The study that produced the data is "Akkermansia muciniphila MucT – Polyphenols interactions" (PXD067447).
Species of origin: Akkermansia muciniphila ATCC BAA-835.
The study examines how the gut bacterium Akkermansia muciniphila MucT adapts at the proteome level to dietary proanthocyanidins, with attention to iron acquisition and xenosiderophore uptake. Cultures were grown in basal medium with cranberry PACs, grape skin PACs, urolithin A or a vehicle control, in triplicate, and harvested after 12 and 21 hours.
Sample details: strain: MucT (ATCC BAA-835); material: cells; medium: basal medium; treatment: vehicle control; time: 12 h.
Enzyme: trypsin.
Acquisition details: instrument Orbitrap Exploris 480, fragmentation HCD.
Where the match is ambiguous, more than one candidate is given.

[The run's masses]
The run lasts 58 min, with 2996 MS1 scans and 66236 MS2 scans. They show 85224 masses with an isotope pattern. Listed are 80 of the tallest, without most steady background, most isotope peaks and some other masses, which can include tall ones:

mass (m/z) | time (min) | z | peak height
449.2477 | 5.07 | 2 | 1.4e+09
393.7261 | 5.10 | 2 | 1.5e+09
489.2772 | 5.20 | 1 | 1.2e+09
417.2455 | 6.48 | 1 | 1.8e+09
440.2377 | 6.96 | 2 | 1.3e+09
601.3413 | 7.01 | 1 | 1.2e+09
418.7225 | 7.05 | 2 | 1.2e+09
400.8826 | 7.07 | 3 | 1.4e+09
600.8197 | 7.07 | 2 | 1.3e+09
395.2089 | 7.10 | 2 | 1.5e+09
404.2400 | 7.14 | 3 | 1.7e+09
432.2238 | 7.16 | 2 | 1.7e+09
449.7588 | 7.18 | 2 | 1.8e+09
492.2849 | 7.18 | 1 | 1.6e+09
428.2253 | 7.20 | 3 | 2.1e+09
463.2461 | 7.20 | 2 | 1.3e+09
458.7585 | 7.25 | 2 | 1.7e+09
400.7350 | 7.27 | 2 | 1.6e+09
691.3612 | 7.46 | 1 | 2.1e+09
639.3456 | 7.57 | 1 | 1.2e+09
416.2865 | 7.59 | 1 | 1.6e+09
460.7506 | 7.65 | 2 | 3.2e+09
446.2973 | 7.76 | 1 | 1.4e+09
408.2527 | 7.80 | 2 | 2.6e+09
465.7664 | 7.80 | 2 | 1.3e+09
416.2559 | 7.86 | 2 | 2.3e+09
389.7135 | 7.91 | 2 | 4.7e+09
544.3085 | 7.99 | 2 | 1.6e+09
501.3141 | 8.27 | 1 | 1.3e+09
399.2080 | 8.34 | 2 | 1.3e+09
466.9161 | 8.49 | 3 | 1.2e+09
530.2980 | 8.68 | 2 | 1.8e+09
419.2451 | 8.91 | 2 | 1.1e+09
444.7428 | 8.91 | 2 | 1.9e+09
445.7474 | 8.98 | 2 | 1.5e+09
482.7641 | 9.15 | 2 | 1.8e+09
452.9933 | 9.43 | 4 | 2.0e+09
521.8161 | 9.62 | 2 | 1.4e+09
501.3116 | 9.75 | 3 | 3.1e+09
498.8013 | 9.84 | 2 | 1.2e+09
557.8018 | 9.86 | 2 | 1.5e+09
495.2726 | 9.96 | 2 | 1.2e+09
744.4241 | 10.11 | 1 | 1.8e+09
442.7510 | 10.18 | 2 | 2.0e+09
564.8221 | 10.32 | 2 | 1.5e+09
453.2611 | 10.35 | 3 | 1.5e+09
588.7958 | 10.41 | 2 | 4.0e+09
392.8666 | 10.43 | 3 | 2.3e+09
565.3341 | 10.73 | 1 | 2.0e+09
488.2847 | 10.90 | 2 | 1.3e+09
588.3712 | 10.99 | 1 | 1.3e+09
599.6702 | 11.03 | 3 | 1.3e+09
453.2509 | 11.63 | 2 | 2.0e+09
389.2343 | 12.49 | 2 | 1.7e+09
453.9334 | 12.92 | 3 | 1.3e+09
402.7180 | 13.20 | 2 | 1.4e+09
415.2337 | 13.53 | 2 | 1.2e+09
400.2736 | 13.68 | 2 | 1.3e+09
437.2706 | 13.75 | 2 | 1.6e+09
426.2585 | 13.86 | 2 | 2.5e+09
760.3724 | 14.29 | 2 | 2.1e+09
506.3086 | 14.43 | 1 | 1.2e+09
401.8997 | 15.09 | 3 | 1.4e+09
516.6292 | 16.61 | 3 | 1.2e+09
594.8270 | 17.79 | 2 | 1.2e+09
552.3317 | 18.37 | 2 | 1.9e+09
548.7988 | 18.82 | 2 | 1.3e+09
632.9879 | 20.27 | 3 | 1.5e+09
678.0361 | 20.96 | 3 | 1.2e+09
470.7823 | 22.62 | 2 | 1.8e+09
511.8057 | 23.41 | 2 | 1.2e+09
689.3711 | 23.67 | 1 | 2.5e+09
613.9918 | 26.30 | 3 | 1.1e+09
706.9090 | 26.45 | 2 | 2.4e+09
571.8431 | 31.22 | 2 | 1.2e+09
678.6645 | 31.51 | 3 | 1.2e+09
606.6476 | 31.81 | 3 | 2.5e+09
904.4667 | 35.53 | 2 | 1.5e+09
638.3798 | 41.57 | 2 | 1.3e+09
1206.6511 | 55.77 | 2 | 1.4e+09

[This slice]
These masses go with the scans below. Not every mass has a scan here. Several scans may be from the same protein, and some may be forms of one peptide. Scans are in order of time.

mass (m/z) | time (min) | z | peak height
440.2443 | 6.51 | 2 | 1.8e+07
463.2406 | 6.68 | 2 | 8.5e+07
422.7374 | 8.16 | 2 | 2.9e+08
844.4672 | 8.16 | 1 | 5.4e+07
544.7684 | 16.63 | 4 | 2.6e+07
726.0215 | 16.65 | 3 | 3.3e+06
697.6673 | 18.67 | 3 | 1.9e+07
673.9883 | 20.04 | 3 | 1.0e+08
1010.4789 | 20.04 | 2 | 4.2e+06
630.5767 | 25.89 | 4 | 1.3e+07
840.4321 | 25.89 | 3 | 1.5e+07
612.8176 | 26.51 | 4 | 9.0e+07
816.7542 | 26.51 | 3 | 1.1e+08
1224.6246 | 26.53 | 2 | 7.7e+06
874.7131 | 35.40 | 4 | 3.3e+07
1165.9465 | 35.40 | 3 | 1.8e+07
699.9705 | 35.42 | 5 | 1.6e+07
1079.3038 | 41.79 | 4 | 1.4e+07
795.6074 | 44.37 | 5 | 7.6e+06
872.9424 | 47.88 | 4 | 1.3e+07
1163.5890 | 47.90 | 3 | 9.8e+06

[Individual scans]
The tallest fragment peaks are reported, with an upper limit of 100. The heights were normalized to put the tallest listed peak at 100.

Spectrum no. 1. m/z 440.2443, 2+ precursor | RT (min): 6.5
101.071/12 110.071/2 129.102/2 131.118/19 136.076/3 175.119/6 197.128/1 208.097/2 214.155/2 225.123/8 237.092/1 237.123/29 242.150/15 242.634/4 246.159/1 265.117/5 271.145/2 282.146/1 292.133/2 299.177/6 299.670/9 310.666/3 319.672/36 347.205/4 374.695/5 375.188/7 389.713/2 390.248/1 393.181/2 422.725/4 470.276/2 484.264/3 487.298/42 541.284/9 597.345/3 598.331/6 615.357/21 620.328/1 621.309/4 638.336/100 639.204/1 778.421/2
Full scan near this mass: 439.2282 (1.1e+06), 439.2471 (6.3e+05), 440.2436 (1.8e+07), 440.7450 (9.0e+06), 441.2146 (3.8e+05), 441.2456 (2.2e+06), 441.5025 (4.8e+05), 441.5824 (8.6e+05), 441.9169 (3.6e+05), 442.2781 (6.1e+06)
Possible sequences:
1) LQPGHTAR [almost certain]
Peak annotations: [(101.071, "imm. Q"), (110.071, "imm. H"), (175.119, "y1"), (214.155, "a2"), (225.123, "b2-NH3"), (242.150, "b2"), (242.634, "y4++"), (246.159, "y2"), (271.145, "y5++"), (310.666, "y6-H2O++"), (319.672, "y6++"), (347.205, "y3"), (374.695, "y7-H2O++"), (375.188, "y7-NH3++"), (484.264, "y4"), (541.284, "y5"), (620.328, "y6-H2O"), (621.309, "y6-NH3"), (638.336, "y6")]
Apparently also in the isolation window: TYQPSKR (2+, m/z 440.24): b2 265.117, y3 390.248, y4 487.298, y5 615.357, y6 778.421

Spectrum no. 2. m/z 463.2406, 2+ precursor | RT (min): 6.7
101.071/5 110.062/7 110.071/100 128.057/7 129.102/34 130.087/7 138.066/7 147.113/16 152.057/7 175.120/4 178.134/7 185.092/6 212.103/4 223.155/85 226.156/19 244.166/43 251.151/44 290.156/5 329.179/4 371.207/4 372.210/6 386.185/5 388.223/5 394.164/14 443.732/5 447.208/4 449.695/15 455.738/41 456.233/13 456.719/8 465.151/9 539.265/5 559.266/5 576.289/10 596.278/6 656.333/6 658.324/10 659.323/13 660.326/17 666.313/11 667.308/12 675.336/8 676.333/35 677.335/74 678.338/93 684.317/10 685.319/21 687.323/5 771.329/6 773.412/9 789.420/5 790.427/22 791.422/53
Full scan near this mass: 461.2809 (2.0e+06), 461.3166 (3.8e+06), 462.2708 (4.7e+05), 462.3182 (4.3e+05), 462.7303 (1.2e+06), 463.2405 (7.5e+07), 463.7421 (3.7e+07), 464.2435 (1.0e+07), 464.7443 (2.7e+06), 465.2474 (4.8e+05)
Possible sequences:
1) HITGEGSPK [about even]
2) HLTGEGSPK [about even]
Leucine and isoleucine cannot be told apart here.
Peak annotations for the leading candidate: [(110.071, "imm. H"), (129.102, "y1-H2O"), (130.087, "y1-NH3"), (147.113, "y1"), (223.155, "a2"), (226.156, "y2-H2O"), (244.166, "y2"), (251.151, "b2"), (388.223, "y4"), (675.336, "y7")]

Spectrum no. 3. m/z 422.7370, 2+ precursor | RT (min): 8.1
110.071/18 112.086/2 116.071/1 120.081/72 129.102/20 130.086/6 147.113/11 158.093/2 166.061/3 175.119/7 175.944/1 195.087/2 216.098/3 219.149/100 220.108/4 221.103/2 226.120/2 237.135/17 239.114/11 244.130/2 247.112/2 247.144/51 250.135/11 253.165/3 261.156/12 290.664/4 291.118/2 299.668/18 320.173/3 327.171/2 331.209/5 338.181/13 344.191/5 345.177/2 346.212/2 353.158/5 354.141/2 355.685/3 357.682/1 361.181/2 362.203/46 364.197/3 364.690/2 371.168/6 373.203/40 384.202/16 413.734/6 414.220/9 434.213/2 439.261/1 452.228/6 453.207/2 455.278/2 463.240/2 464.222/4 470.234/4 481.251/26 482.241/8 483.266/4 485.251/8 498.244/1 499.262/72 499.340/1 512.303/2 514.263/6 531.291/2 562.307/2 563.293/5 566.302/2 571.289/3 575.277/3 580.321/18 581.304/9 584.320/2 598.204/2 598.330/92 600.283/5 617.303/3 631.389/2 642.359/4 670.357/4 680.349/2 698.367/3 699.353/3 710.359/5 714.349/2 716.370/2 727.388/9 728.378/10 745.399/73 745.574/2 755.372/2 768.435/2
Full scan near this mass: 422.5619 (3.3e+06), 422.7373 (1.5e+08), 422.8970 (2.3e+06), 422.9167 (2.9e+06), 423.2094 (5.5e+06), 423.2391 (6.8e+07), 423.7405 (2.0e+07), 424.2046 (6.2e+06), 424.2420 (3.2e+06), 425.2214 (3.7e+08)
Possible sequences:
1) VFVHTNK [almost certain]
Peak annotations: [(110.071, "imm. H"), (120.081, "imm. F"), (129.102, "y1-H2O"), (130.086, "y1-NH3"), (147.113, "y1"), (216.098, "internal TN"), (219.149, "a2"), (221.103, "internal HT-H2O"), (237.135, "internal VH"), (239.114, "internal HT"), (244.130, "y2-NH3"), (247.144, "b2"), (250.135, "y4++"), (261.156, "y2"), (290.664, "y5-H2O++"), (299.668, "y5++"), (320.173, "internal VHT-H2O"), (338.181, "internal VHT"), (344.191, "y3-H2O"), (345.177, "y3-NH3"), (346.212, "b3"), (353.158, "internal HTN"), (362.203, "y3"), (364.197, "y6-H2O++"), (364.690, "y6-NH3++"), (373.203, "y6++"), (384.202, "internal FVH"), (413.734, "p-H2O++"), (414.220, "p-NH3++"), (452.228, "internal VHTN"), (455.278, "a4"), (481.251, "y4-H2O"), (483.266, "b4"), (485.251, "internal FVHT"), (499.262, "y4"), (566.302, "b5-H2O"), (580.321, "y5-H2O"), (581.304, "y5-NH3"), (584.320, "b5"), (598.330, "y5"), (680.349, "b6-H2O"), (698.367, "b6"), (727.388, "y6-H2O"), (728.378, "y6-NH3"), (745.399, "y6")]

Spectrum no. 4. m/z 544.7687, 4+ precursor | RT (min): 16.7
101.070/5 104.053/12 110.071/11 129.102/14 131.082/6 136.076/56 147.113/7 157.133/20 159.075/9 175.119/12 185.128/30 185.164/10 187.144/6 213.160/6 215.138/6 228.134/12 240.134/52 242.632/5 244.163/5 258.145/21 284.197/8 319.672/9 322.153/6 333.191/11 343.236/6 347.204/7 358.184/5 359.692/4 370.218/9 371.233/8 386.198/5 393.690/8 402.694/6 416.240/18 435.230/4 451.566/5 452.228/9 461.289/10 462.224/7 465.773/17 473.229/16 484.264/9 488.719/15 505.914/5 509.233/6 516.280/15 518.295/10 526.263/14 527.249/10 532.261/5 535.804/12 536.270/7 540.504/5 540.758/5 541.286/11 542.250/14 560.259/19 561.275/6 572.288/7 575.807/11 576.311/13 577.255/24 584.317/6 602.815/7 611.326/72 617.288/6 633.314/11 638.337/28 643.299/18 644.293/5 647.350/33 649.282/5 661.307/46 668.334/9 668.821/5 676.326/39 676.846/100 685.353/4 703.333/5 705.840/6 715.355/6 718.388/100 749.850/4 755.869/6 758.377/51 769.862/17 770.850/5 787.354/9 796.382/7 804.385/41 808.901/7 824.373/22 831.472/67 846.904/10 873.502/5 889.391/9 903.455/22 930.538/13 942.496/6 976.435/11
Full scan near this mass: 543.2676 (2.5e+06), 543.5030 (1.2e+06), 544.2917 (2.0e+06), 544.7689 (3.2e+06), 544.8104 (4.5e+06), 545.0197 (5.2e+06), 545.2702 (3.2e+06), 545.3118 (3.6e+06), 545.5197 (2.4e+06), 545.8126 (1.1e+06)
Relative to scan 1, this peptide measures about 1296.57 Da heavier. Recurring here: that scan's y1, y3, y4, y4++, y5, y6 and y6++.
Possible sequences:
1) RGGVCSTYMADRLQPGHTAR [almost certain]
Peak annotations: [(101.070, "imm. Q"), (104.053, "imm. M"), (110.071, "imm. H"), (136.076, "imm. Y"), (175.119, "y1"), (242.632, "y4++"), (319.672, "y6++"), (322.153, "b7-H2O++"), (347.204, "y3"), (370.218, "b4"), (451.566, "y12+++"), (473.229, "b5"), (484.264, "y4"), (505.914, "y13+++"), (518.295, "y9++"), (540.504, "p-NH3++++"), (540.758, "p-NH3++++ 13C"), (541.286, "y5"), (542.250, "b6-H2O"), (560.259, "b6"), (575.807, "y10++"), (602.815, "y11-NH3++"), (611.326, "y11++"), (633.314, "a7"), (638.337, "y6"), (643.299, "b7-H2O"), (661.307, "b7"), (668.334, "y12-NH3++"), (676.846, "y12++"), (705.840, "b13++"), (758.377, "y13++"), (769.862, "b14++"), (808.901, "y14++"), (824.373, "b8"), (846.904, "b16++")]
Apparently also in the isolation window: GTVIAADKWK (2+, m/z 544.81): y1 147.113, b2 159.075, b3 258.145, y2 333.191, y3 461.289, y4 576.311, y5 647.350, y6 718.388, y7 831.472, y8 930.538

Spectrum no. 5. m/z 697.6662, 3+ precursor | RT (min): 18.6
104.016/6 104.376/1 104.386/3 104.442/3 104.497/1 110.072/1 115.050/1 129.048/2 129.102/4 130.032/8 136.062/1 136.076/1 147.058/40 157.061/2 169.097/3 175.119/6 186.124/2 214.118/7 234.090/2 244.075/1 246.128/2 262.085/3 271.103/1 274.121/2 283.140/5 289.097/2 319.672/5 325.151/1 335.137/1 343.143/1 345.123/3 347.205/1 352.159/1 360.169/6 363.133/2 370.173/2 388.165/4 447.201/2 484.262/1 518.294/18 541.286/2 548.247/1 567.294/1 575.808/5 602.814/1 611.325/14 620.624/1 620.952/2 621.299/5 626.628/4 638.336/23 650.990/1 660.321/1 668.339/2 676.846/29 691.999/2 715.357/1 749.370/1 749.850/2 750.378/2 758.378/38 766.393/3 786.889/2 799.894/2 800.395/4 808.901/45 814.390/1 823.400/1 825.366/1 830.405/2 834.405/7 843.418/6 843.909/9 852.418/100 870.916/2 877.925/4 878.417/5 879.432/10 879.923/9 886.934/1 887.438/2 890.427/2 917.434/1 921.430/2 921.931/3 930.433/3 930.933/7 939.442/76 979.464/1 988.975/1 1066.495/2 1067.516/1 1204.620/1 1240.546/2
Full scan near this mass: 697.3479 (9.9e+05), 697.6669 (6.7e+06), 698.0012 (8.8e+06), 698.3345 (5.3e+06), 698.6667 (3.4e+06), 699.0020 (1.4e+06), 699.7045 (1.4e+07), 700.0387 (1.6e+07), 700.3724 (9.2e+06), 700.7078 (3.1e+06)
Against scan 4, the neutral mass is about 85.07 Da lighter. Shared peaks include scan 4's y6, y6++, y9++, y10++, y11++, y12++, y13++ and y14++. Moved by the same mass: scan 4's b5 to 388.165 (b4 here).
Possible sequences:
1) GGVC[Propionamide]STYMADRLQPGHTAR [highly likely]
Peak annotations: [(110.072, "imm. H"), (115.050, "b2"), (136.076, "imm. Y"), (175.119, "y1"), (186.124, "a3"), (214.118, "b3"), (234.090, "internal C[Propionamide]S-CO"), (244.075, "internal C[Propionamide]S-H2O"), (246.128, "internal VC[Propionamide]-CO"), (262.085, "internal C[Propionamide]S"), (274.121, "internal VC[Propionamide]"), (283.140, "internal QPG"), (319.672, "y6++"), (345.123, "internal C[Propionamide]ST-H2O"), (347.205, "y3"), (360.169, "a4"), (363.133, "internal C[Propionamide]ST"), (388.165, "b4"), (484.262, "y4"), (518.294, "y9++"), (541.286, "y5"), (567.294, "y10-NH3++"), (575.808, "y10++"), (602.814, "y11-NH3++"), (611.325, "y11++"), (626.628, "y16+++"), (638.336, "y6"), (668.339, "y12-NH3++"), (676.846, "y12++"), (749.370, "y7-NH3"), (758.378, "y13++"), (766.393, "y7"), (799.894, "y14-H2O++"), (800.395, "y14-NH3++"), (808.901, "y14++"), (843.418, "y15-H2O++"), (843.909, "y15-NH3++"), (852.418, "y15++"), (930.433, "y16-H2O++"), (930.933, "y16-NH3++"), (939.442, "y16++"), (988.975, "y17++"), (1204.620, "y11-NH3")]

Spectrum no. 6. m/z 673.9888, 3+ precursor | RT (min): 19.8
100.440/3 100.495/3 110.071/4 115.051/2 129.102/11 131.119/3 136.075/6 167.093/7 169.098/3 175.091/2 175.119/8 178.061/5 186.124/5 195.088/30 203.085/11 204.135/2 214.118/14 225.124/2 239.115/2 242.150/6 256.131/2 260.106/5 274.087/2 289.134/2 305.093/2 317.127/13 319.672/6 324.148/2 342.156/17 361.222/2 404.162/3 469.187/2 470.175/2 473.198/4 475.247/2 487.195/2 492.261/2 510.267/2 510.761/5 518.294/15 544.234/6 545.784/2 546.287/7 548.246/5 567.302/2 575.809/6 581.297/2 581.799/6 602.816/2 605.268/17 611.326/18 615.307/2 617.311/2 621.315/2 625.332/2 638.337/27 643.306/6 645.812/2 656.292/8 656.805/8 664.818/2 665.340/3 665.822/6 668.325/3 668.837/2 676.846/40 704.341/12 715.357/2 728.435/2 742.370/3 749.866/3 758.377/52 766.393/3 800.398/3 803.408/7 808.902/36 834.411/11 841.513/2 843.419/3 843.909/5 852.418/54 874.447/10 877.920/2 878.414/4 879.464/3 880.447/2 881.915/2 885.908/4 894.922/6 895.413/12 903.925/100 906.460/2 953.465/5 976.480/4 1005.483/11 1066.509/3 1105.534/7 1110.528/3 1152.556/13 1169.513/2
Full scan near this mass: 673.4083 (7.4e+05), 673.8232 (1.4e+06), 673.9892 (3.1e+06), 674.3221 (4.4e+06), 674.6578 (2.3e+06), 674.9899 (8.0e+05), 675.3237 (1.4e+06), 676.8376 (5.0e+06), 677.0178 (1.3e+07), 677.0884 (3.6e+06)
Relative to scan 5, this peptide measures about 71.03 Da lighter. Shared peaks include scan 5's y7, y9++, y10++, y11++, y12++, y13++, y14++ and y15++. Moved by the same mass, divided by the ion's charge: that scan's b4 to 317.127, y16++ to 903.925, y17++ to 953.465.
Possible sequences:
1) GGVCSTYMADRLQPGHTAR [almost certain]
Peak annotations: [(110.071, "imm. H"), (115.051, "b2"), (136.075, "imm. Y"), (167.093, "internal GH-CO"), (175.091, "internal VC-CO"), (175.119, "y1"), (186.124, "a3"), (195.088, "internal GH"), (203.085, "internal VC"), (214.118, "b3"), (239.115, "internal HT"), (242.150, "internal LQ"), (260.106, "internal GVC"), (289.134, "a4"), (317.127, "b4"), (319.672, "y6++"), (404.162, "b5"), (487.195, "b6-H2O"), (518.294, "y9++"), (575.809, "y10++"), (602.816, "y11-NH3++"), (611.326, "y11++"), (621.315, "y6-NH3"), (638.337, "y6"), (676.846, "y12++"), (749.866, "y13-NH3++"), (758.377, "y13++"), (766.393, "y7"), (808.902, "y14++"), (843.419, "y15-H2O++"), (843.909, "y15-NH3++"), (852.418, "y15++"), (894.922, "y16-H2O++"), (895.413, "y16-NH3++"), (903.925, "y16++"), (953.465, "y17++")]

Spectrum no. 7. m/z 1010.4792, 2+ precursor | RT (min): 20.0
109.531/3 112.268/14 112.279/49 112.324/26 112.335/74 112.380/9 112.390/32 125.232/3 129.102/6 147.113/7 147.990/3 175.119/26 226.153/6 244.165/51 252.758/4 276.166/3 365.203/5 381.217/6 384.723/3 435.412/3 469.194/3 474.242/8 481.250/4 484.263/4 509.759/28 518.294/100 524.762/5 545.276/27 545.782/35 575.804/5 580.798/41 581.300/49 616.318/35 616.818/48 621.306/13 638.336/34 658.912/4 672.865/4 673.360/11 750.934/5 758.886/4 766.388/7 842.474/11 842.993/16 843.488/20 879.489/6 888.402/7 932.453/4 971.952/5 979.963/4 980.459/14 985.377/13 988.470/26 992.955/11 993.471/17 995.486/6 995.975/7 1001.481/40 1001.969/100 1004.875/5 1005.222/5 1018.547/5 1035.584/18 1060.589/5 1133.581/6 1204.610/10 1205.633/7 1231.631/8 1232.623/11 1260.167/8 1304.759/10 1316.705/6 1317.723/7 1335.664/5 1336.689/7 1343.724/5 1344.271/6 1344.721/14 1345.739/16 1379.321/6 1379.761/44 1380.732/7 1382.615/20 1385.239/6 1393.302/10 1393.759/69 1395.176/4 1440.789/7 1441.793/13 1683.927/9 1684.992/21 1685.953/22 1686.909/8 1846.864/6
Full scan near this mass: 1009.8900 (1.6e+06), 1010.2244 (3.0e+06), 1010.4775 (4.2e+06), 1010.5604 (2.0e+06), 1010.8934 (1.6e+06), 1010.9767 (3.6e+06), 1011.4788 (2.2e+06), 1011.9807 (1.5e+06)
The same neutral mass as scan 6, in a different charge state and at about the same time. The peaks in common include scan 6's y1, y6, y7, y9++ and y10++.
Possible sequences:
1) GGVCSTYMADRLQPGHTAR [highly likely]
Peak annotations: [(175.119, "y1"), (484.263, "y4"), (518.294, "y9++"), (575.804, "y10++"), (621.306, "y6-NH3"), (638.336, "y6"), (766.388, "y7"), (879.489, "y8"), (985.377, "b10"), (1001.481, "p-H2O++"), (1001.969, "p-NH3++"), (1018.547, "y9-NH3"), (1035.584, "y9"), (1133.581, "y10-NH3"), (1204.610, "y11-NH3"), (1335.664, "y12-NH3"), (1382.615, "b13")]

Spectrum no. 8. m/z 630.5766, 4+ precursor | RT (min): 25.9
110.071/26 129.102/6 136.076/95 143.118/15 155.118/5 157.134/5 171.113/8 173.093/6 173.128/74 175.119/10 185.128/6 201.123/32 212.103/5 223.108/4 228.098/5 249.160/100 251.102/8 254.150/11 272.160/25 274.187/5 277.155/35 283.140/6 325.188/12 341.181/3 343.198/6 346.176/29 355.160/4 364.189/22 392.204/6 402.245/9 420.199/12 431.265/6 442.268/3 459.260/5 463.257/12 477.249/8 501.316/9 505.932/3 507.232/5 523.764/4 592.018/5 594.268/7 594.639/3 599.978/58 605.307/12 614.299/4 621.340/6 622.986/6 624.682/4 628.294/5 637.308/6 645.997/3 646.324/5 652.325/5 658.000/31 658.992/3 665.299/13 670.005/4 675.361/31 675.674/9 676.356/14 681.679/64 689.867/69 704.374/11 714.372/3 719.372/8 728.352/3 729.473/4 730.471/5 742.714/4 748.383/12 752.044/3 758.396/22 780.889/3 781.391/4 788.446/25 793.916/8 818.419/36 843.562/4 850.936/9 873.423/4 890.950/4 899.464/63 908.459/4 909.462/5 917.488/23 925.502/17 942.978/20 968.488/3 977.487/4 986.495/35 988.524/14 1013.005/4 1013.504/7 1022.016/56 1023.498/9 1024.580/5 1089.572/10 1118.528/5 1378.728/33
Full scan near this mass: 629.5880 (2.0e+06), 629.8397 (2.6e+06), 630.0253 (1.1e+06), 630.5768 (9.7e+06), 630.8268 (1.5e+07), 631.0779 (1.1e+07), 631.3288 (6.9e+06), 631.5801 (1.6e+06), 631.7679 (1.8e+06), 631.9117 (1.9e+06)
Possible sequences:
1) LYSIASSPNAHPEQVHLC[Propionamide]VGAVR [highly likely]
Peak annotations: [(110.071, "imm. H"), (136.076, "imm. Y"), (143.118, "internal AV-CO"), (157.134, "internal IA-CO"), (171.113, "internal AV"), (173.128, "internal SI-CO"), (175.119, "y1"), (185.128, "internal IA"), (201.123, "internal SI"), (212.103, "internal PN"), (223.108, "internal YS-CO"), (249.160, "a2"), (251.102, "internal YS"), (254.150, "internal SIA-H2O"), (272.160, "internal SIA"), (274.187, "y2"), (277.155, "b2"), (283.140, "internal PNA"), (346.176, "b3-H2O"), (355.160, "internal PEQ"), (364.189, "b3"), (402.245, "y4"), (420.199, "internal PNAH"), (459.260, "b4-H2O"), (463.257, "y8++"), (501.316, "y5"), (505.932, "y13+++"), (599.978, "y16+++"), (658.000, "y18+++"), (675.361, "y6"), (681.679, "y19+++"), (689.867, "y12++"), (704.374, "internal PEQVHL"), (719.372, "y20+++"), (748.383, "y21+++"), (758.396, "y13++"), (788.446, "y7"), (793.916, "y14++"), (850.936, "y15++"), (890.950, "y16-NH3++"), (899.464, "y16++"), (925.502, "y8"), (942.978, "y17++"), (977.487, "y18-H2O++"), (986.495, "y18++"), (1013.005, "y19-H2O++"), (1013.504, "y19-NH3++"), (1022.016, "y19++"), (1024.580, "y9"), (1378.728, "y12")]

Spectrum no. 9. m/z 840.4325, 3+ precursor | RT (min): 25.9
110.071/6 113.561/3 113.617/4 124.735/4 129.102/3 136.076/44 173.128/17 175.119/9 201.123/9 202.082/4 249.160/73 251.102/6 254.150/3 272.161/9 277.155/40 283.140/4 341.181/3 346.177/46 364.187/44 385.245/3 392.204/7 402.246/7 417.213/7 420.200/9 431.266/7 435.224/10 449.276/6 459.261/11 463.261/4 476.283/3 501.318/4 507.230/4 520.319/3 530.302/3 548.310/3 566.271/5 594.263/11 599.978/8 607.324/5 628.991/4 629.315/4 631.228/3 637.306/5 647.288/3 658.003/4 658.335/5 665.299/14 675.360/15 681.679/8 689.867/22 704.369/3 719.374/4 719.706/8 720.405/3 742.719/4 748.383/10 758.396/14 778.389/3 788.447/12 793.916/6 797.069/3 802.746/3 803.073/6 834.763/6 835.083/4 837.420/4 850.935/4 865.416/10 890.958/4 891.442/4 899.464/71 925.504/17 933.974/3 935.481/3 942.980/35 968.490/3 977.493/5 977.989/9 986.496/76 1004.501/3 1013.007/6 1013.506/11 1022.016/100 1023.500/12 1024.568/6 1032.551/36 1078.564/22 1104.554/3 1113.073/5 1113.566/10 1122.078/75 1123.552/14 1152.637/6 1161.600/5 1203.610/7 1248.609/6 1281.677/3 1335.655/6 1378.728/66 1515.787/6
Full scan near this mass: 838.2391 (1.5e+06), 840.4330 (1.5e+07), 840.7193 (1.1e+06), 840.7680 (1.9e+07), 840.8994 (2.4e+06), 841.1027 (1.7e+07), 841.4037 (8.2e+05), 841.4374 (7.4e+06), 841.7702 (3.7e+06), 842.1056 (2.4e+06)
The same neutral mass as scan 8, at another charge and at about the same time. Recurring here: that scan's y14++, y15++, y16++, y17++, y18++, y19++, y20+++ and y21+++.
Possible sequences:
1) LYSIASSPNAHPEQVHLC[Propionamide]VGAVR [highly likely]
Peak annotations: [(110.071, "imm. H"), (136.076, "imm. Y"), (173.128, "internal SI-CO"), (175.119, "y1"), (201.123, "internal SI"), (249.160, "a2"), (251.102, "internal YS"), (254.150, "internal SIA-H2O"), (272.161, "internal SIA"), (277.155, "b2"), (283.140, "internal PNA"), (346.177, "b3-H2O"), (364.187, "b3"), (402.246, "y4"), (420.200, "internal PNAH"), (435.224, "internal YSIA"), (459.261, "b4-H2O"), (463.261, "y8++"), (501.318, "y5"), (530.302, "b5-H2O"), (548.310, "b5"), (658.335, "y6-NH3"), (675.360, "y6"), (689.867, "y12++"), (704.369, "b7-H2O"), (719.374, "y20+++"), (719.706, "y20+++ 13C"), (748.383, "y21+++"), (758.396, "y13++"), (788.447, "y7"), (793.916, "y14++"), (834.763, "p-NH3+++"), (850.935, "y15++"), (890.958, "y16-NH3++"), (899.464, "y16++"), (925.504, "y8"), (933.974, "y17-H2O++"), (942.980, "y17++"), (977.493, "y18-H2O++"), (977.989, "y18-NH3++"), (986.496, "y18++"), (1004.501, "b10"), (1013.007, "y19-H2O++"), (1013.506, "y19-NH3++"), (1022.016, "y19++"), (1024.568, "y9"), (1078.564, "y20++"), (1113.073, "y21-H2O++"), (1113.566, "y21-NH3++"), (1122.078, "y21++"), (1123.552, "b21++"), (1152.637, "y10"), (1203.610, "y22++"), (1281.677, "y11"), (1378.728, "y12"), (1515.787, "y13")]

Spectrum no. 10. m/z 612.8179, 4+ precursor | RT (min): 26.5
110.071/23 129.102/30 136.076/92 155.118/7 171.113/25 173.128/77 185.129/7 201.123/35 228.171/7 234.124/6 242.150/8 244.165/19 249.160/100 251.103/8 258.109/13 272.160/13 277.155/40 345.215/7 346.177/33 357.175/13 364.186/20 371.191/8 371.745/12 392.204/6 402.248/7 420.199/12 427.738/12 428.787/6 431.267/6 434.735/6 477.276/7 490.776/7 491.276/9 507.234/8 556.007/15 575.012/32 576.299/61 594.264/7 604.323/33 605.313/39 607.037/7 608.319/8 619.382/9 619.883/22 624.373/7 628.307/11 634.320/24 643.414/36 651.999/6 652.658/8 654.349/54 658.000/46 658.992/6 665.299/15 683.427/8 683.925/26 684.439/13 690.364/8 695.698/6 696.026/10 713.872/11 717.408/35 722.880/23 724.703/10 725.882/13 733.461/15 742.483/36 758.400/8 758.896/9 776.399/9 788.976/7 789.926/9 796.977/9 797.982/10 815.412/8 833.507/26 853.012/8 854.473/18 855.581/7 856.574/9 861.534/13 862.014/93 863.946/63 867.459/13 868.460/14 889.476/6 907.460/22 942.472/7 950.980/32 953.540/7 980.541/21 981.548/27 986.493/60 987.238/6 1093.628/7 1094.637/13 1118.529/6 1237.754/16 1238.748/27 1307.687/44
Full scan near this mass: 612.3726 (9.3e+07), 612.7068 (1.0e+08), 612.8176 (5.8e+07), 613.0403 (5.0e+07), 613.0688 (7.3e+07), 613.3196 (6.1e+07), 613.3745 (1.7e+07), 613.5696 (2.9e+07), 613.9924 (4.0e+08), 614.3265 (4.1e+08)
Compared with scan 9, this peptide measures about 71.03 Da lighter. Shared peaks include scan 9's b2, b3 and y4. Moved by the same mass, divided by the ion's charge: scan 9's b5 to 477.276 (b4 here), y6 to 604.323, y7 to 717.408, y8 to 854.473, y8++ to 427.738.
Possible sequences:
1) LYSIASSPNAHPEQVHLCVGAVR [almost certain]
Peak annotations: [(110.071, "imm. H"), (136.076, "imm. Y"), (173.128, "internal SI-CO"), (185.129, "internal IA"), (201.123, "internal SI"), (249.160, "a2"), (251.103, "internal YS"), (258.109, "internal EQ"), (272.160, "internal SIA"), (277.155, "b2"), (346.177, "b3-H2O"), (357.175, "internal EQV"), (364.186, "b3"), (402.248, "y4"), (420.199, "internal PNAH"), (427.738, "y8++"), (477.276, "b4"), (576.299, "y16+++"), (604.323, "y6"), (605.313, "y17+++"), (608.319, "p-H2O++++"), (634.320, "y18+++"), (654.349, "y12++"), (658.000, "y19+++"), (695.698, "y20+++"), (696.026, "y20+++ 13C"), (713.872, "y13-H2O++"), (717.408, "y7"), (722.880, "y13++"), (724.703, "y21+++"), (758.400, "y14++"), (758.896, "y14++ 13C"), (815.412, "y15++"), (854.473, "y8"), (863.946, "y16++"), (907.460, "y17++"), (942.472, "y18-NH3++"), (950.980, "y18++"), (953.540, "y9"), (986.493, "y19++"), (1307.687, "y12")]
Apparently also in the isolation window: IGAEVKPGDILVGKITPK (3+, m/z 612.37): b2 171.113, b3 242.150, y2 244.165, y3 345.215, b4 371.191, y6 643.414, y7 742.483, b9 867.459, b10 980.541, b11 1093.628, y12 1237.754

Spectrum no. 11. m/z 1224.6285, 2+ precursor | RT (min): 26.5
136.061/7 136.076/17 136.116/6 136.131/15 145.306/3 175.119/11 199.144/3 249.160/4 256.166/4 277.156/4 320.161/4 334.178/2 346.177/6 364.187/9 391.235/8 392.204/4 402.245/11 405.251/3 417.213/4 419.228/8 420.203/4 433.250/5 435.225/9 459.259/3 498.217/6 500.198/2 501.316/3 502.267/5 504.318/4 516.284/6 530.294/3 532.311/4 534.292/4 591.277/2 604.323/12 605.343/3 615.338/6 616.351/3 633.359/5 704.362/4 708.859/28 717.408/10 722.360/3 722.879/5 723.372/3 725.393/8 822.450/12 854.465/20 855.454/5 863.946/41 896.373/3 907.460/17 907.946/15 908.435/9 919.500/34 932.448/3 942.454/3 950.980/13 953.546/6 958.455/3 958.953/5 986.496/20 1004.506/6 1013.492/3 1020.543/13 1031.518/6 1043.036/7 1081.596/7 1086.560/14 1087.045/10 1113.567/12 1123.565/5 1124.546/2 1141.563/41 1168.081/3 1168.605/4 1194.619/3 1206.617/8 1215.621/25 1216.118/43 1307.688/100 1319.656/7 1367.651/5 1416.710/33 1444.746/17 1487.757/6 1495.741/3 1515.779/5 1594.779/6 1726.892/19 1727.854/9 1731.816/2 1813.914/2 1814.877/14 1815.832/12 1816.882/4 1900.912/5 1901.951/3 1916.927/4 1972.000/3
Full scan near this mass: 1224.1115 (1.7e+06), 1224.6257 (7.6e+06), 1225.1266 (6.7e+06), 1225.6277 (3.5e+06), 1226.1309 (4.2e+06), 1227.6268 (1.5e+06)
Same neutral mass as scan 10, at another charge and at about the same time. Shared peaks include scan 10's y8, y9, y12, y13++, y16++, y17++, y18++ and y19++.
Possible sequences:
1) LYSIASSPNAHPEQVHLCVGAVR [almost certain]
Peak annotations: [(136.076, "imm. Y"), (175.119, "y1"), (249.160, "a2"), (277.156, "b2"), (346.177, "b3-H2O"), (364.187, "b3"), (402.245, "y4"), (435.225, "internal YSIA"), (459.259, "b4-H2O"), (501.316, "y5"), (530.294, "b5-H2O"), (604.323, "y6"), (704.362, "b7-H2O"), (717.408, "y7"), (722.879, "y13++"), (854.465, "y8"), (863.946, "y16++"), (907.460, "y17++"), (942.454, "y18-NH3++"), (950.980, "y18++"), (953.546, "y9"), (986.496, "y19++"), (1004.506, "b10"), (1043.036, "y20++"), (1081.596, "y10"), (1086.560, "y21++"), (1113.567, "a11"), (1123.565, "b11-H2O"), (1124.546, "b11-NH3"), (1141.563, "b11"), (1168.081, "y22++"), (1215.621, "p-H2O++"), (1216.118, "p-NH3++"), (1307.688, "y12"), (1367.651, "b13"), (1444.746, "y13"), (1515.779, "y14"), (1594.779, "b15"), (1726.892, "y16"), (1813.914, "y17"), (1972.000, "y19")]
Apparently also in the isolation window: VVGYITPDDAPPSDTPPPPEVQR (2+, m/z 1224.11): b2 199.144, b3 256.166, b4 419.228, b5 532.311, b6 633.359, y6 725.393, y7 822.450, y8 919.500, y9 1020.543, y12 1319.656, y13 1416.710, y14 1487.757, b19 1916.927

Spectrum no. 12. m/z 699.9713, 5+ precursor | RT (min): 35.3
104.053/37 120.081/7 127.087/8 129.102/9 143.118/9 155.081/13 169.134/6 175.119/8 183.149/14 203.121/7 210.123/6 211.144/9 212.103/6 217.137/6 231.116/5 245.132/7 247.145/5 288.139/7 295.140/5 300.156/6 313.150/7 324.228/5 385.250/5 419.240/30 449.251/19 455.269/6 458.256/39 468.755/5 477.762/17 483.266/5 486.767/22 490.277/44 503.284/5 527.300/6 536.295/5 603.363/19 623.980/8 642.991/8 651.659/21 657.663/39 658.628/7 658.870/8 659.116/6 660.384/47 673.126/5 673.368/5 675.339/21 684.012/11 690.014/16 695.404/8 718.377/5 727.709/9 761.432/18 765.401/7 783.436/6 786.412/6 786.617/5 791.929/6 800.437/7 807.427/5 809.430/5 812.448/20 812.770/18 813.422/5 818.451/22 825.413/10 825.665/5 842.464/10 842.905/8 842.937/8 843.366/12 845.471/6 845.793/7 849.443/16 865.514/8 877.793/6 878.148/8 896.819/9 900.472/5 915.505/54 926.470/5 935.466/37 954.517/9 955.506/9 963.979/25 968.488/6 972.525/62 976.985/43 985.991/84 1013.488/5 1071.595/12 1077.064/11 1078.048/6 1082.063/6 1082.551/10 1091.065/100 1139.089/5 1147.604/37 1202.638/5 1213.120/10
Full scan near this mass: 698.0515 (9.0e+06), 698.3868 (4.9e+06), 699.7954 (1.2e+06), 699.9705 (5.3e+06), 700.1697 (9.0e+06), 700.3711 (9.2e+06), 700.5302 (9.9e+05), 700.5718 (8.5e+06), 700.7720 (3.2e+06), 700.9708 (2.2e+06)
Possible sequences:
1) VFVHTNKNFRLPEDGDTPIIMVGPGTGIAPFR [almost certain]
Peak annotations: [(104.053, "imm. M"), (120.081, "imm. F"), (127.087, "internal GP-CO"), (155.081, "internal GP"), (175.119, "y1"), (183.149, "internal LP-CO"), (203.121, "internal MV-CO"), (210.123, "y3++"), (211.144, "internal LP"), (212.103, "internal GPG"), (217.137, "internal IM-CO"), (231.116, "internal MV"), (245.132, "internal IM"), (247.145, "b2"), (288.139, "internal MVG"), (313.150, "internal GPGT"), (324.228, "internal PII"), (419.240, "y3"), (449.251, "y9-H2O++"), (455.269, "internal PIIM"), (458.256, "y9++"), (477.762, "y10-H2O++"), (486.767, "y10++"), (490.277, "y4"), (527.300, "y11-H2O++"), (603.363, "y5"), (623.980, "b16+++"), (657.663, "b17+++"), (660.384, "y6"), (690.014, "b18+++"), (727.709, "b19+++"), (761.432, "y7"), (765.401, "b20+++"), (791.929, "b13++"), (800.437, "y8-H2O"), (809.430, "b7-NH3"), (818.451, "y8"), (849.443, "b14++"), (915.505, "y9"), (926.470, "b16-H2O++"), (935.466, "b16++"), (954.517, "y10-H2O"), (955.506, "y10-NH3"), (972.525, "y10"), (976.985, "b17-H2O++"), (985.991, "b17++"), (1071.595, "y11"), (1082.063, "b19-H2O++"), (1082.551, "b19-NH3++"), (1091.065, "b19++"), (1139.089, "b20-NH3++"), (1147.604, "b20++"), (1202.638, "y12"), (1213.120, "b21++")]

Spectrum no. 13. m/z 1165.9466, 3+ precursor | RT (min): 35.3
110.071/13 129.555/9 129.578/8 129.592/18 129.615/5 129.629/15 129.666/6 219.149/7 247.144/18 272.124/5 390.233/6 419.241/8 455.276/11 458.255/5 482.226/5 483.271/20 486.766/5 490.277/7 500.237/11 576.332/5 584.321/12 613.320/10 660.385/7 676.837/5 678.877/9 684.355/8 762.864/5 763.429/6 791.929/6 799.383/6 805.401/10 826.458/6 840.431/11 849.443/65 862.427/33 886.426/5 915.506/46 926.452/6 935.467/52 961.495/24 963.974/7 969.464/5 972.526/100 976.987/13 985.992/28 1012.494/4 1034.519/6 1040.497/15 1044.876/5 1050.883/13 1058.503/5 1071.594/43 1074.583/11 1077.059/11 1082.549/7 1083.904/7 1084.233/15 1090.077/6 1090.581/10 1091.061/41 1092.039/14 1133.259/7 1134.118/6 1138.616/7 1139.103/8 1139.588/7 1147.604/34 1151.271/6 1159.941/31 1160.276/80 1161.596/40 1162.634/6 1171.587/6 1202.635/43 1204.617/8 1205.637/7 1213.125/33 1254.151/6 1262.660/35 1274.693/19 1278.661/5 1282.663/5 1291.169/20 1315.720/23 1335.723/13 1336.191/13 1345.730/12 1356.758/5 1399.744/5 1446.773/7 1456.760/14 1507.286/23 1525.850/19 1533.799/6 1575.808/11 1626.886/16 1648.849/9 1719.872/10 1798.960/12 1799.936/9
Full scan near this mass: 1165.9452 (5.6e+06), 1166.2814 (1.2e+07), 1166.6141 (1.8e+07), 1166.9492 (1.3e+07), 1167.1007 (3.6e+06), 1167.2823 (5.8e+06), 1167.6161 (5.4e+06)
Same neutral mass as scan 12, at another charge and at about the same time. The peaks in common include scan 12's y4, y6, y9, y9++, y10, y10++, y11 and y12.
Possible sequences:
1) VFVHTNKNFRLPEDGDTPIIMVGPGTGIAPFR [almost certain]
Peak annotations: [(110.071, "imm. H"), (219.149, "a2"), (247.144, "b2"), (419.241, "y3"), (455.276, "a4"), (458.255, "y9++"), (483.271, "b4"), (486.766, "y10++"), (490.277, "y4"), (584.321, "b5"), (660.385, "y6"), (678.877, "b11++"), (763.429, "y15++"), (791.929, "b13++"), (826.458, "b7"), (840.431, "b14-H2O++"), (849.443, "b14++"), (915.506, "y9"), (926.452, "b16-H2O++"), (935.467, "b16++"), (972.526, "y10"), (976.987, "b17-H2O++"), (985.992, "b17++"), (1034.519, "b18++"), (1050.883, "y29+++"), (1071.594, "y11"), (1082.549, "b19-NH3++"), (1083.904, "y30+++"), (1084.233, "y30+++ 13C"), (1091.061, "b19++"), (1139.103, "b20-NH3++"), (1147.604, "b20++"), (1159.941, "p-H2O+++"), (1160.276, "p-NH3+++"), (1202.635, "y12"), (1204.617, "b21-NH3++"), (1213.125, "b21++"), (1254.151, "b22-NH3++"), (1262.660, "b22++"), (1278.661, "y24++"), (1282.663, "b23-NH3++"), (1291.169, "b23++"), (1315.720, "y13"), (1356.758, "b11"), (1399.744, "y26++"), (1456.760, "y27++"), (1507.286, "y28++"), (1525.850, "y15"), (1575.808, "y29++"), (1626.886, "y16"), (1798.960, "y18")]
Apparently also in the isolation window: EVAEALADSTAISIVGGGDSVTAAK (2+, m/z 1166.60): y4 390.233, b5 500.237, y6 576.332, b6 613.320, b7 684.355, b8 799.383, y9 805.401, y10 862.427, y11 961.495, b11 1058.503, y12 1074.583, b12 1171.587, y14 1274.693, y15 1345.730, y16 1446.773, y18 1648.849, y19 1719.872

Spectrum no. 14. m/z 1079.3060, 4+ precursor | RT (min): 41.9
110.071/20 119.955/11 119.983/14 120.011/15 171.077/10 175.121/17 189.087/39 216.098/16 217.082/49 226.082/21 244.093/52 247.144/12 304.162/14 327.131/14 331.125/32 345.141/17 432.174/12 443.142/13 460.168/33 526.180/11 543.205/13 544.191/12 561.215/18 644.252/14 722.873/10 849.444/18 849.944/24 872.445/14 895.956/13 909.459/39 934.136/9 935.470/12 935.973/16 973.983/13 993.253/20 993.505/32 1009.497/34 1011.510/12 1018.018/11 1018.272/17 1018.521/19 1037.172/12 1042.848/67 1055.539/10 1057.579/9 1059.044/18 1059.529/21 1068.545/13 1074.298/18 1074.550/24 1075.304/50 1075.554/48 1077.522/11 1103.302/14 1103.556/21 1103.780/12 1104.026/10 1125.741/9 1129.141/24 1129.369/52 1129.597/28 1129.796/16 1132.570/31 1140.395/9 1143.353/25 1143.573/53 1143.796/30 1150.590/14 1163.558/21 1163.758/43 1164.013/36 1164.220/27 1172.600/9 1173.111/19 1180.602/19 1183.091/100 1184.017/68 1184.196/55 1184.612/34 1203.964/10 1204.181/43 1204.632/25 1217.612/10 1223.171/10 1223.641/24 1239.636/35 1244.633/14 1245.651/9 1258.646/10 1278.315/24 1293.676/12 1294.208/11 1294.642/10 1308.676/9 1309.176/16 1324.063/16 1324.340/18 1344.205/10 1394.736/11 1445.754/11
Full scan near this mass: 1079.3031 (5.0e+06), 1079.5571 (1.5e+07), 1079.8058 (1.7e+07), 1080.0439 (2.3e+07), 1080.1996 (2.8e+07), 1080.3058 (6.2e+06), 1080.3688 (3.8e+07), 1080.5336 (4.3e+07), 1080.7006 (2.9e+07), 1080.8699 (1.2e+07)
Against scan 12, this peptide measures about 818.37 Da heavier. Shared peaks include scan 12's b2, b14++, b16++ and y1. Moved by the same mass, divided by the ion's charge: that scan's y10++ to 895.956 (y16++ here).
Possible sequences:
1) VFVHTNKNFRLPEDGDTPIIMVGPGTGIAPFRAFWEER [about even]
Peak annotations: [(110.071, "imm. H"), (175.121, "y1"), (247.144, "b2"), (304.162, "y2"), (849.444, "b14++"), (849.944, "b14++ 13C"), (895.956, "y16++"), (935.470, "b16++"), (935.973, "b16++ 13C"), (993.505, "y7"), (1059.044, "y19-NH3++"), (1309.176, "y24++")]

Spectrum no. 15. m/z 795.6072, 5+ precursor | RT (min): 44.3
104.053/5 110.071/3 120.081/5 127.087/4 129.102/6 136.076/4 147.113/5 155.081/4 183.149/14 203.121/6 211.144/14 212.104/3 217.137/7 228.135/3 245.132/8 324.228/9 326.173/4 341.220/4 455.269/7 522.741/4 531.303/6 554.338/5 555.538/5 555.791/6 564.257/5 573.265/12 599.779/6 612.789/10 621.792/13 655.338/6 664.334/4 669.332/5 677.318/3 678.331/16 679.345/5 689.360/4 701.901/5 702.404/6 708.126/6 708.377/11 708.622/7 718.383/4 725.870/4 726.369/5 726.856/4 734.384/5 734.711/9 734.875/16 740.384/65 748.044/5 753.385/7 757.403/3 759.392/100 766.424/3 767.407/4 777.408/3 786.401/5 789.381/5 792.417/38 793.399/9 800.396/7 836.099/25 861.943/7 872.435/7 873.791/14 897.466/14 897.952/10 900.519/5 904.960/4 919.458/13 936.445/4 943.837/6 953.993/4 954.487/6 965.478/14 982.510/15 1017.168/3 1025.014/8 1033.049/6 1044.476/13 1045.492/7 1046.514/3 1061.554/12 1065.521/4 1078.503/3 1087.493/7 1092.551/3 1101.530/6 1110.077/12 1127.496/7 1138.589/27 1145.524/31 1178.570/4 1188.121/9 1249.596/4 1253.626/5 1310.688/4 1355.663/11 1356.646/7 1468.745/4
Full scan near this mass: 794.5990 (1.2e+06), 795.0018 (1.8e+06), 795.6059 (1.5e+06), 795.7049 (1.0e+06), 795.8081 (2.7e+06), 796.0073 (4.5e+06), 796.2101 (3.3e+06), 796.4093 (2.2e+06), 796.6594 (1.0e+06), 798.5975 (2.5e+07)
Possible sequences:
1) NFRLPEDGDTPIIMVGPGTGIAPFRAFWEERAASGAK [almost certain]
Peak annotations: [(104.053, "imm. M"), (120.081, "imm. F"), (127.087, "internal GP-CO"), (129.102, "y1-H2O"), (147.113, "y1"), (155.081, "internal GP"), (183.149, "internal LP-CO"), (211.144, "internal LP"), (212.104, "internal GPG"), (217.137, "internal IM-CO"), (245.132, "internal IM"), (324.228, "internal PII"), (455.269, "internal PIIM"), (522.741, "b9++"), (531.303, "b4"), (554.338, "internal PIIMV"), (564.257, "b10-H2O++"), (573.265, "b10++"), (612.789, "b11-H2O++"), (621.792, "b11++"), (655.338, "y18+++"), (669.332, "b12-H2O++"), (678.331, "b12++"), (725.870, "b13-H2O++"), (726.369, "b13-NH3++"), (734.875, "b13++"), (740.384, "y21+++"), (757.403, "b6"), (759.392, "y22+++"), (792.417, "y23+++"), (800.396, "b14++"), (836.099, "y24+++"), (861.943, "y15++"), (872.435, "b7"), (873.791, "y25+++"), (897.466, "y16++"), (943.837, "y27+++"), (953.993, "y17++"), (954.487, "y17++ 13C"), (982.510, "y18++"), (1033.049, "y19++"), (1044.476, "b9"), (1061.554, "y20++"), (1110.077, "y21++"), (1127.496, "b10-H2O"), (1138.589, "y22++"), (1145.524, "b10"), (1188.121, "y23++"), (1253.626, "y24++"), (1355.663, "b12"), (1468.745, "b13")]

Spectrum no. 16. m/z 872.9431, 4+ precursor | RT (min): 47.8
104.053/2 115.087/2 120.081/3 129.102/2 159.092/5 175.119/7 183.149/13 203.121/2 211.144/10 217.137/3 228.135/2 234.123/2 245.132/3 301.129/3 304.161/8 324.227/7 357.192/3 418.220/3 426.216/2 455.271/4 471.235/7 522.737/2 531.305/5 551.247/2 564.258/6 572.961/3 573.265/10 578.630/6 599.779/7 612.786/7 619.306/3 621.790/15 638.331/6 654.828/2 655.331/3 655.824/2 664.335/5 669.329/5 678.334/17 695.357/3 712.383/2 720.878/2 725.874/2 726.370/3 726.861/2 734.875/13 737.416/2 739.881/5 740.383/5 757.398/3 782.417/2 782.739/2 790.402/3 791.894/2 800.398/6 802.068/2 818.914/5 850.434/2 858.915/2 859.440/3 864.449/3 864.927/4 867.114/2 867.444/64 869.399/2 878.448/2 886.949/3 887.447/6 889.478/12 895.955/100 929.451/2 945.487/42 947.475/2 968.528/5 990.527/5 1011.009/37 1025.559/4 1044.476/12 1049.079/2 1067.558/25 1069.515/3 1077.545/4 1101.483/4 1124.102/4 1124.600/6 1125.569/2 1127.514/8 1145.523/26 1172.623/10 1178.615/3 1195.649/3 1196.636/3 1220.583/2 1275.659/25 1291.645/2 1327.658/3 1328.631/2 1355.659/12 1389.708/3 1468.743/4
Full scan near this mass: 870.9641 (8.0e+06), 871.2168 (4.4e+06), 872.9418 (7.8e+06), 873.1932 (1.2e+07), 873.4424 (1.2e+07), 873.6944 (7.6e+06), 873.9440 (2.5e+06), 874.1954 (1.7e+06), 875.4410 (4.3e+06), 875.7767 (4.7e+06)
Against scan 15, the neutral mass is about 485.26 Da lighter. The peaks in common include that scan's b10, b10++, b11++, b12, b12++, b13, b13++ and b14++. Shifted by that mass, divided by the ion's charge: that scan's y15++ to 619.306 (y9++ here), y16++ to 654.828 (y10++ here), y18++ to 739.881 (y12++ here), y19++ to 790.402 (y13++ here), y20++ to 818.914 (y14++ here).
Possible sequences:
1) NFRLPEDGDTPIIMVGPGTGIAPFRAFWEER [almost certain]
Peak annotations: [(104.053, "imm. M"), (120.081, "imm. F"), (159.092, "imm. W"), (175.119, "y1"), (183.149, "internal LP-CO"), (211.144, "internal LP"), (217.137, "internal IM-CO"), (234.123, "a2"), (245.132, "internal IM"), (304.161, "y2"), (324.227, "internal PII"), (418.220, "b3"), (455.271, "internal PIIM"), (522.737, "b9++"), (531.305, "b4"), (564.258, "b10-H2O++"), (573.265, "b10++"), (578.630, "y15+++"), (612.786, "b11-H2O++"), (619.306, "y9++"), (621.790, "b11++"), (654.828, "y10++"), (655.331, "y10++ 13C"), (669.329, "b12-H2O++"), (678.334, "b12++"), (725.874, "b13-H2O++"), (726.370, "b13-NH3++"), (734.875, "b13++"), (739.881, "y12++"), (740.383, "y12++ 13C"), (757.398, "b6"), (790.402, "y13++"), (800.398, "b14++"), (818.914, "y14++"), (867.444, "y15++"), (878.448, "b16++"), (886.949, "y16-H2O++"), (887.447, "y16-NH3++"), (895.955, "y16++"), (929.451, "b8"), (945.487, "y17++"), (1011.009, "y18++"), (1044.476, "b9"), (1067.558, "y19++"), (1124.102, "y20++"), (1124.600, "y20++ 13C"), (1125.569, "y30+++"), (1127.514, "b10-H2O"), (1145.523, "b10"), (1172.623, "y21++"), (1220.583, "y9-NH3"), (1327.658, "a12"), (1355.659, "b12"), (1468.743, "b13")]

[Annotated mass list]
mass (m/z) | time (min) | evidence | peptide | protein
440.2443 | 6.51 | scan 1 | LQPGHTAR | assimilatory sulfite reductase (NADPH) (B2UPJ1)
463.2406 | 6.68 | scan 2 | HITGEGSPK (I or L uncertain) | assimilatory sulfite reductase (NADPH) (B2UPJ1)
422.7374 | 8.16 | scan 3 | VFVHTNK | assimilatory sulfite reductase (NADPH) (B2UPJ1)
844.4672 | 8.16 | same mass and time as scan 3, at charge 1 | VFVHTNK | assimilatory sulfite reductase (NADPH) (B2UPJ1)
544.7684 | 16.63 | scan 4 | RGGVCSTYMADRLQPGHTAR | assimilatory sulfite reductase (NADPH) (B2UPJ1)
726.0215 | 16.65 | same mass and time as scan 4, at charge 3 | RGGVCSTYMADRLQPGHTAR | assimilatory sulfite reductase (NADPH) (B2UPJ1)
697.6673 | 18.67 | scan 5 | GGVC[Propionamide]STYMADRLQPGHTAR | assimilatory sulfite reductase (NADPH) (B2UPJ1)
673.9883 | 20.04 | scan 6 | GGVCSTYMADRLQPGHTAR | assimilatory sulfite reductase (NADPH) (B2UPJ1)
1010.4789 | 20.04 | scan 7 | GGVCSTYMADRLQPGHTAR | assimilatory sulfite reductase (NADPH) (B2UPJ1)
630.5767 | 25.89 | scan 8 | LYSIASSPNAHPEQVHLC[Propionamide]VGAVR | assimilatory sulfite reductase (NADPH) (B2UPJ1)
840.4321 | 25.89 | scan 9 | LYSIASSPNAHPEQVHLC[Propionamide]VGAVR | assimilatory sulfite reductase (NADPH) (B2UPJ1)
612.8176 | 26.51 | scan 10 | LYSIASSPNAHPEQVHLCVGAVR | assimilatory sulfite reductase (NADPH) (B2UPJ1)
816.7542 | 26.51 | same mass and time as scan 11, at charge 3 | LYSIASSPNAHPEQVHLCVGAVR | assimilatory sulfite reductase (NADPH) (B2UPJ1)
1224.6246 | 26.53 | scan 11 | LYSIASSPNAHPEQVHLCVGAVR | assimilatory sulfite reductase (NADPH) (B2UPJ1)
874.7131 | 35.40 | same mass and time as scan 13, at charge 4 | VFVHTNKNFRLPEDGDTPIIMVGPGTGIAPFR | assimilatory sulfite reductase (NADPH) (B2UPJ1)
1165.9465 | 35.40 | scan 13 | VFVHTNKNFRLPEDGDTPIIMVGPGTGIAPFR | assimilatory sulfite reductase (NADPH) (B2UPJ1)
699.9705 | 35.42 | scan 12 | VFVHTNKNFRLPEDGDTPIIMVGPGTGIAPFR | assimilatory sulfite reductase (NADPH) (B2UPJ1)
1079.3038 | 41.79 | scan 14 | VFVHTNKNFRLPEDGDTPIIMVGPGTGIAPFRAFWEER (uncertain) | assimilatory sulfite reductase (NADPH) (B2UPJ1), if the peptide is right
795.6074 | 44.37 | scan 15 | NFRLPEDGDTPIIMVGPGTGIAPFRAFWEERAASGAK | assimilatory sulfite reductase (NADPH) (B2UPJ1)
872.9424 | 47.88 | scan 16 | NFRLPEDGDTPIIMVGPGTGIAPFRAFWEER | assimilatory sulfite reductase (NADPH) (B2UPJ1)
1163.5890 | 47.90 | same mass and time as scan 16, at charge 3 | NFRLPEDGDTPIIMVGPGTGIAPFRAFWEER | assimilatory sulfite reductase (NADPH) (B2UPJ1)

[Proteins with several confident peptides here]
- Scans 1, 2, 3, 4, 5, 6, 7, 8, 9, 10, 11, 12, 13, 15 and 16: 9 peptides of assimilatory sulfite reductase (NADPH) (Amuc_0631, B2UPJ1). These scans cover residues 21-29, 165-187 and 195-258 of its 376 residues. Scan 14 may belong here too.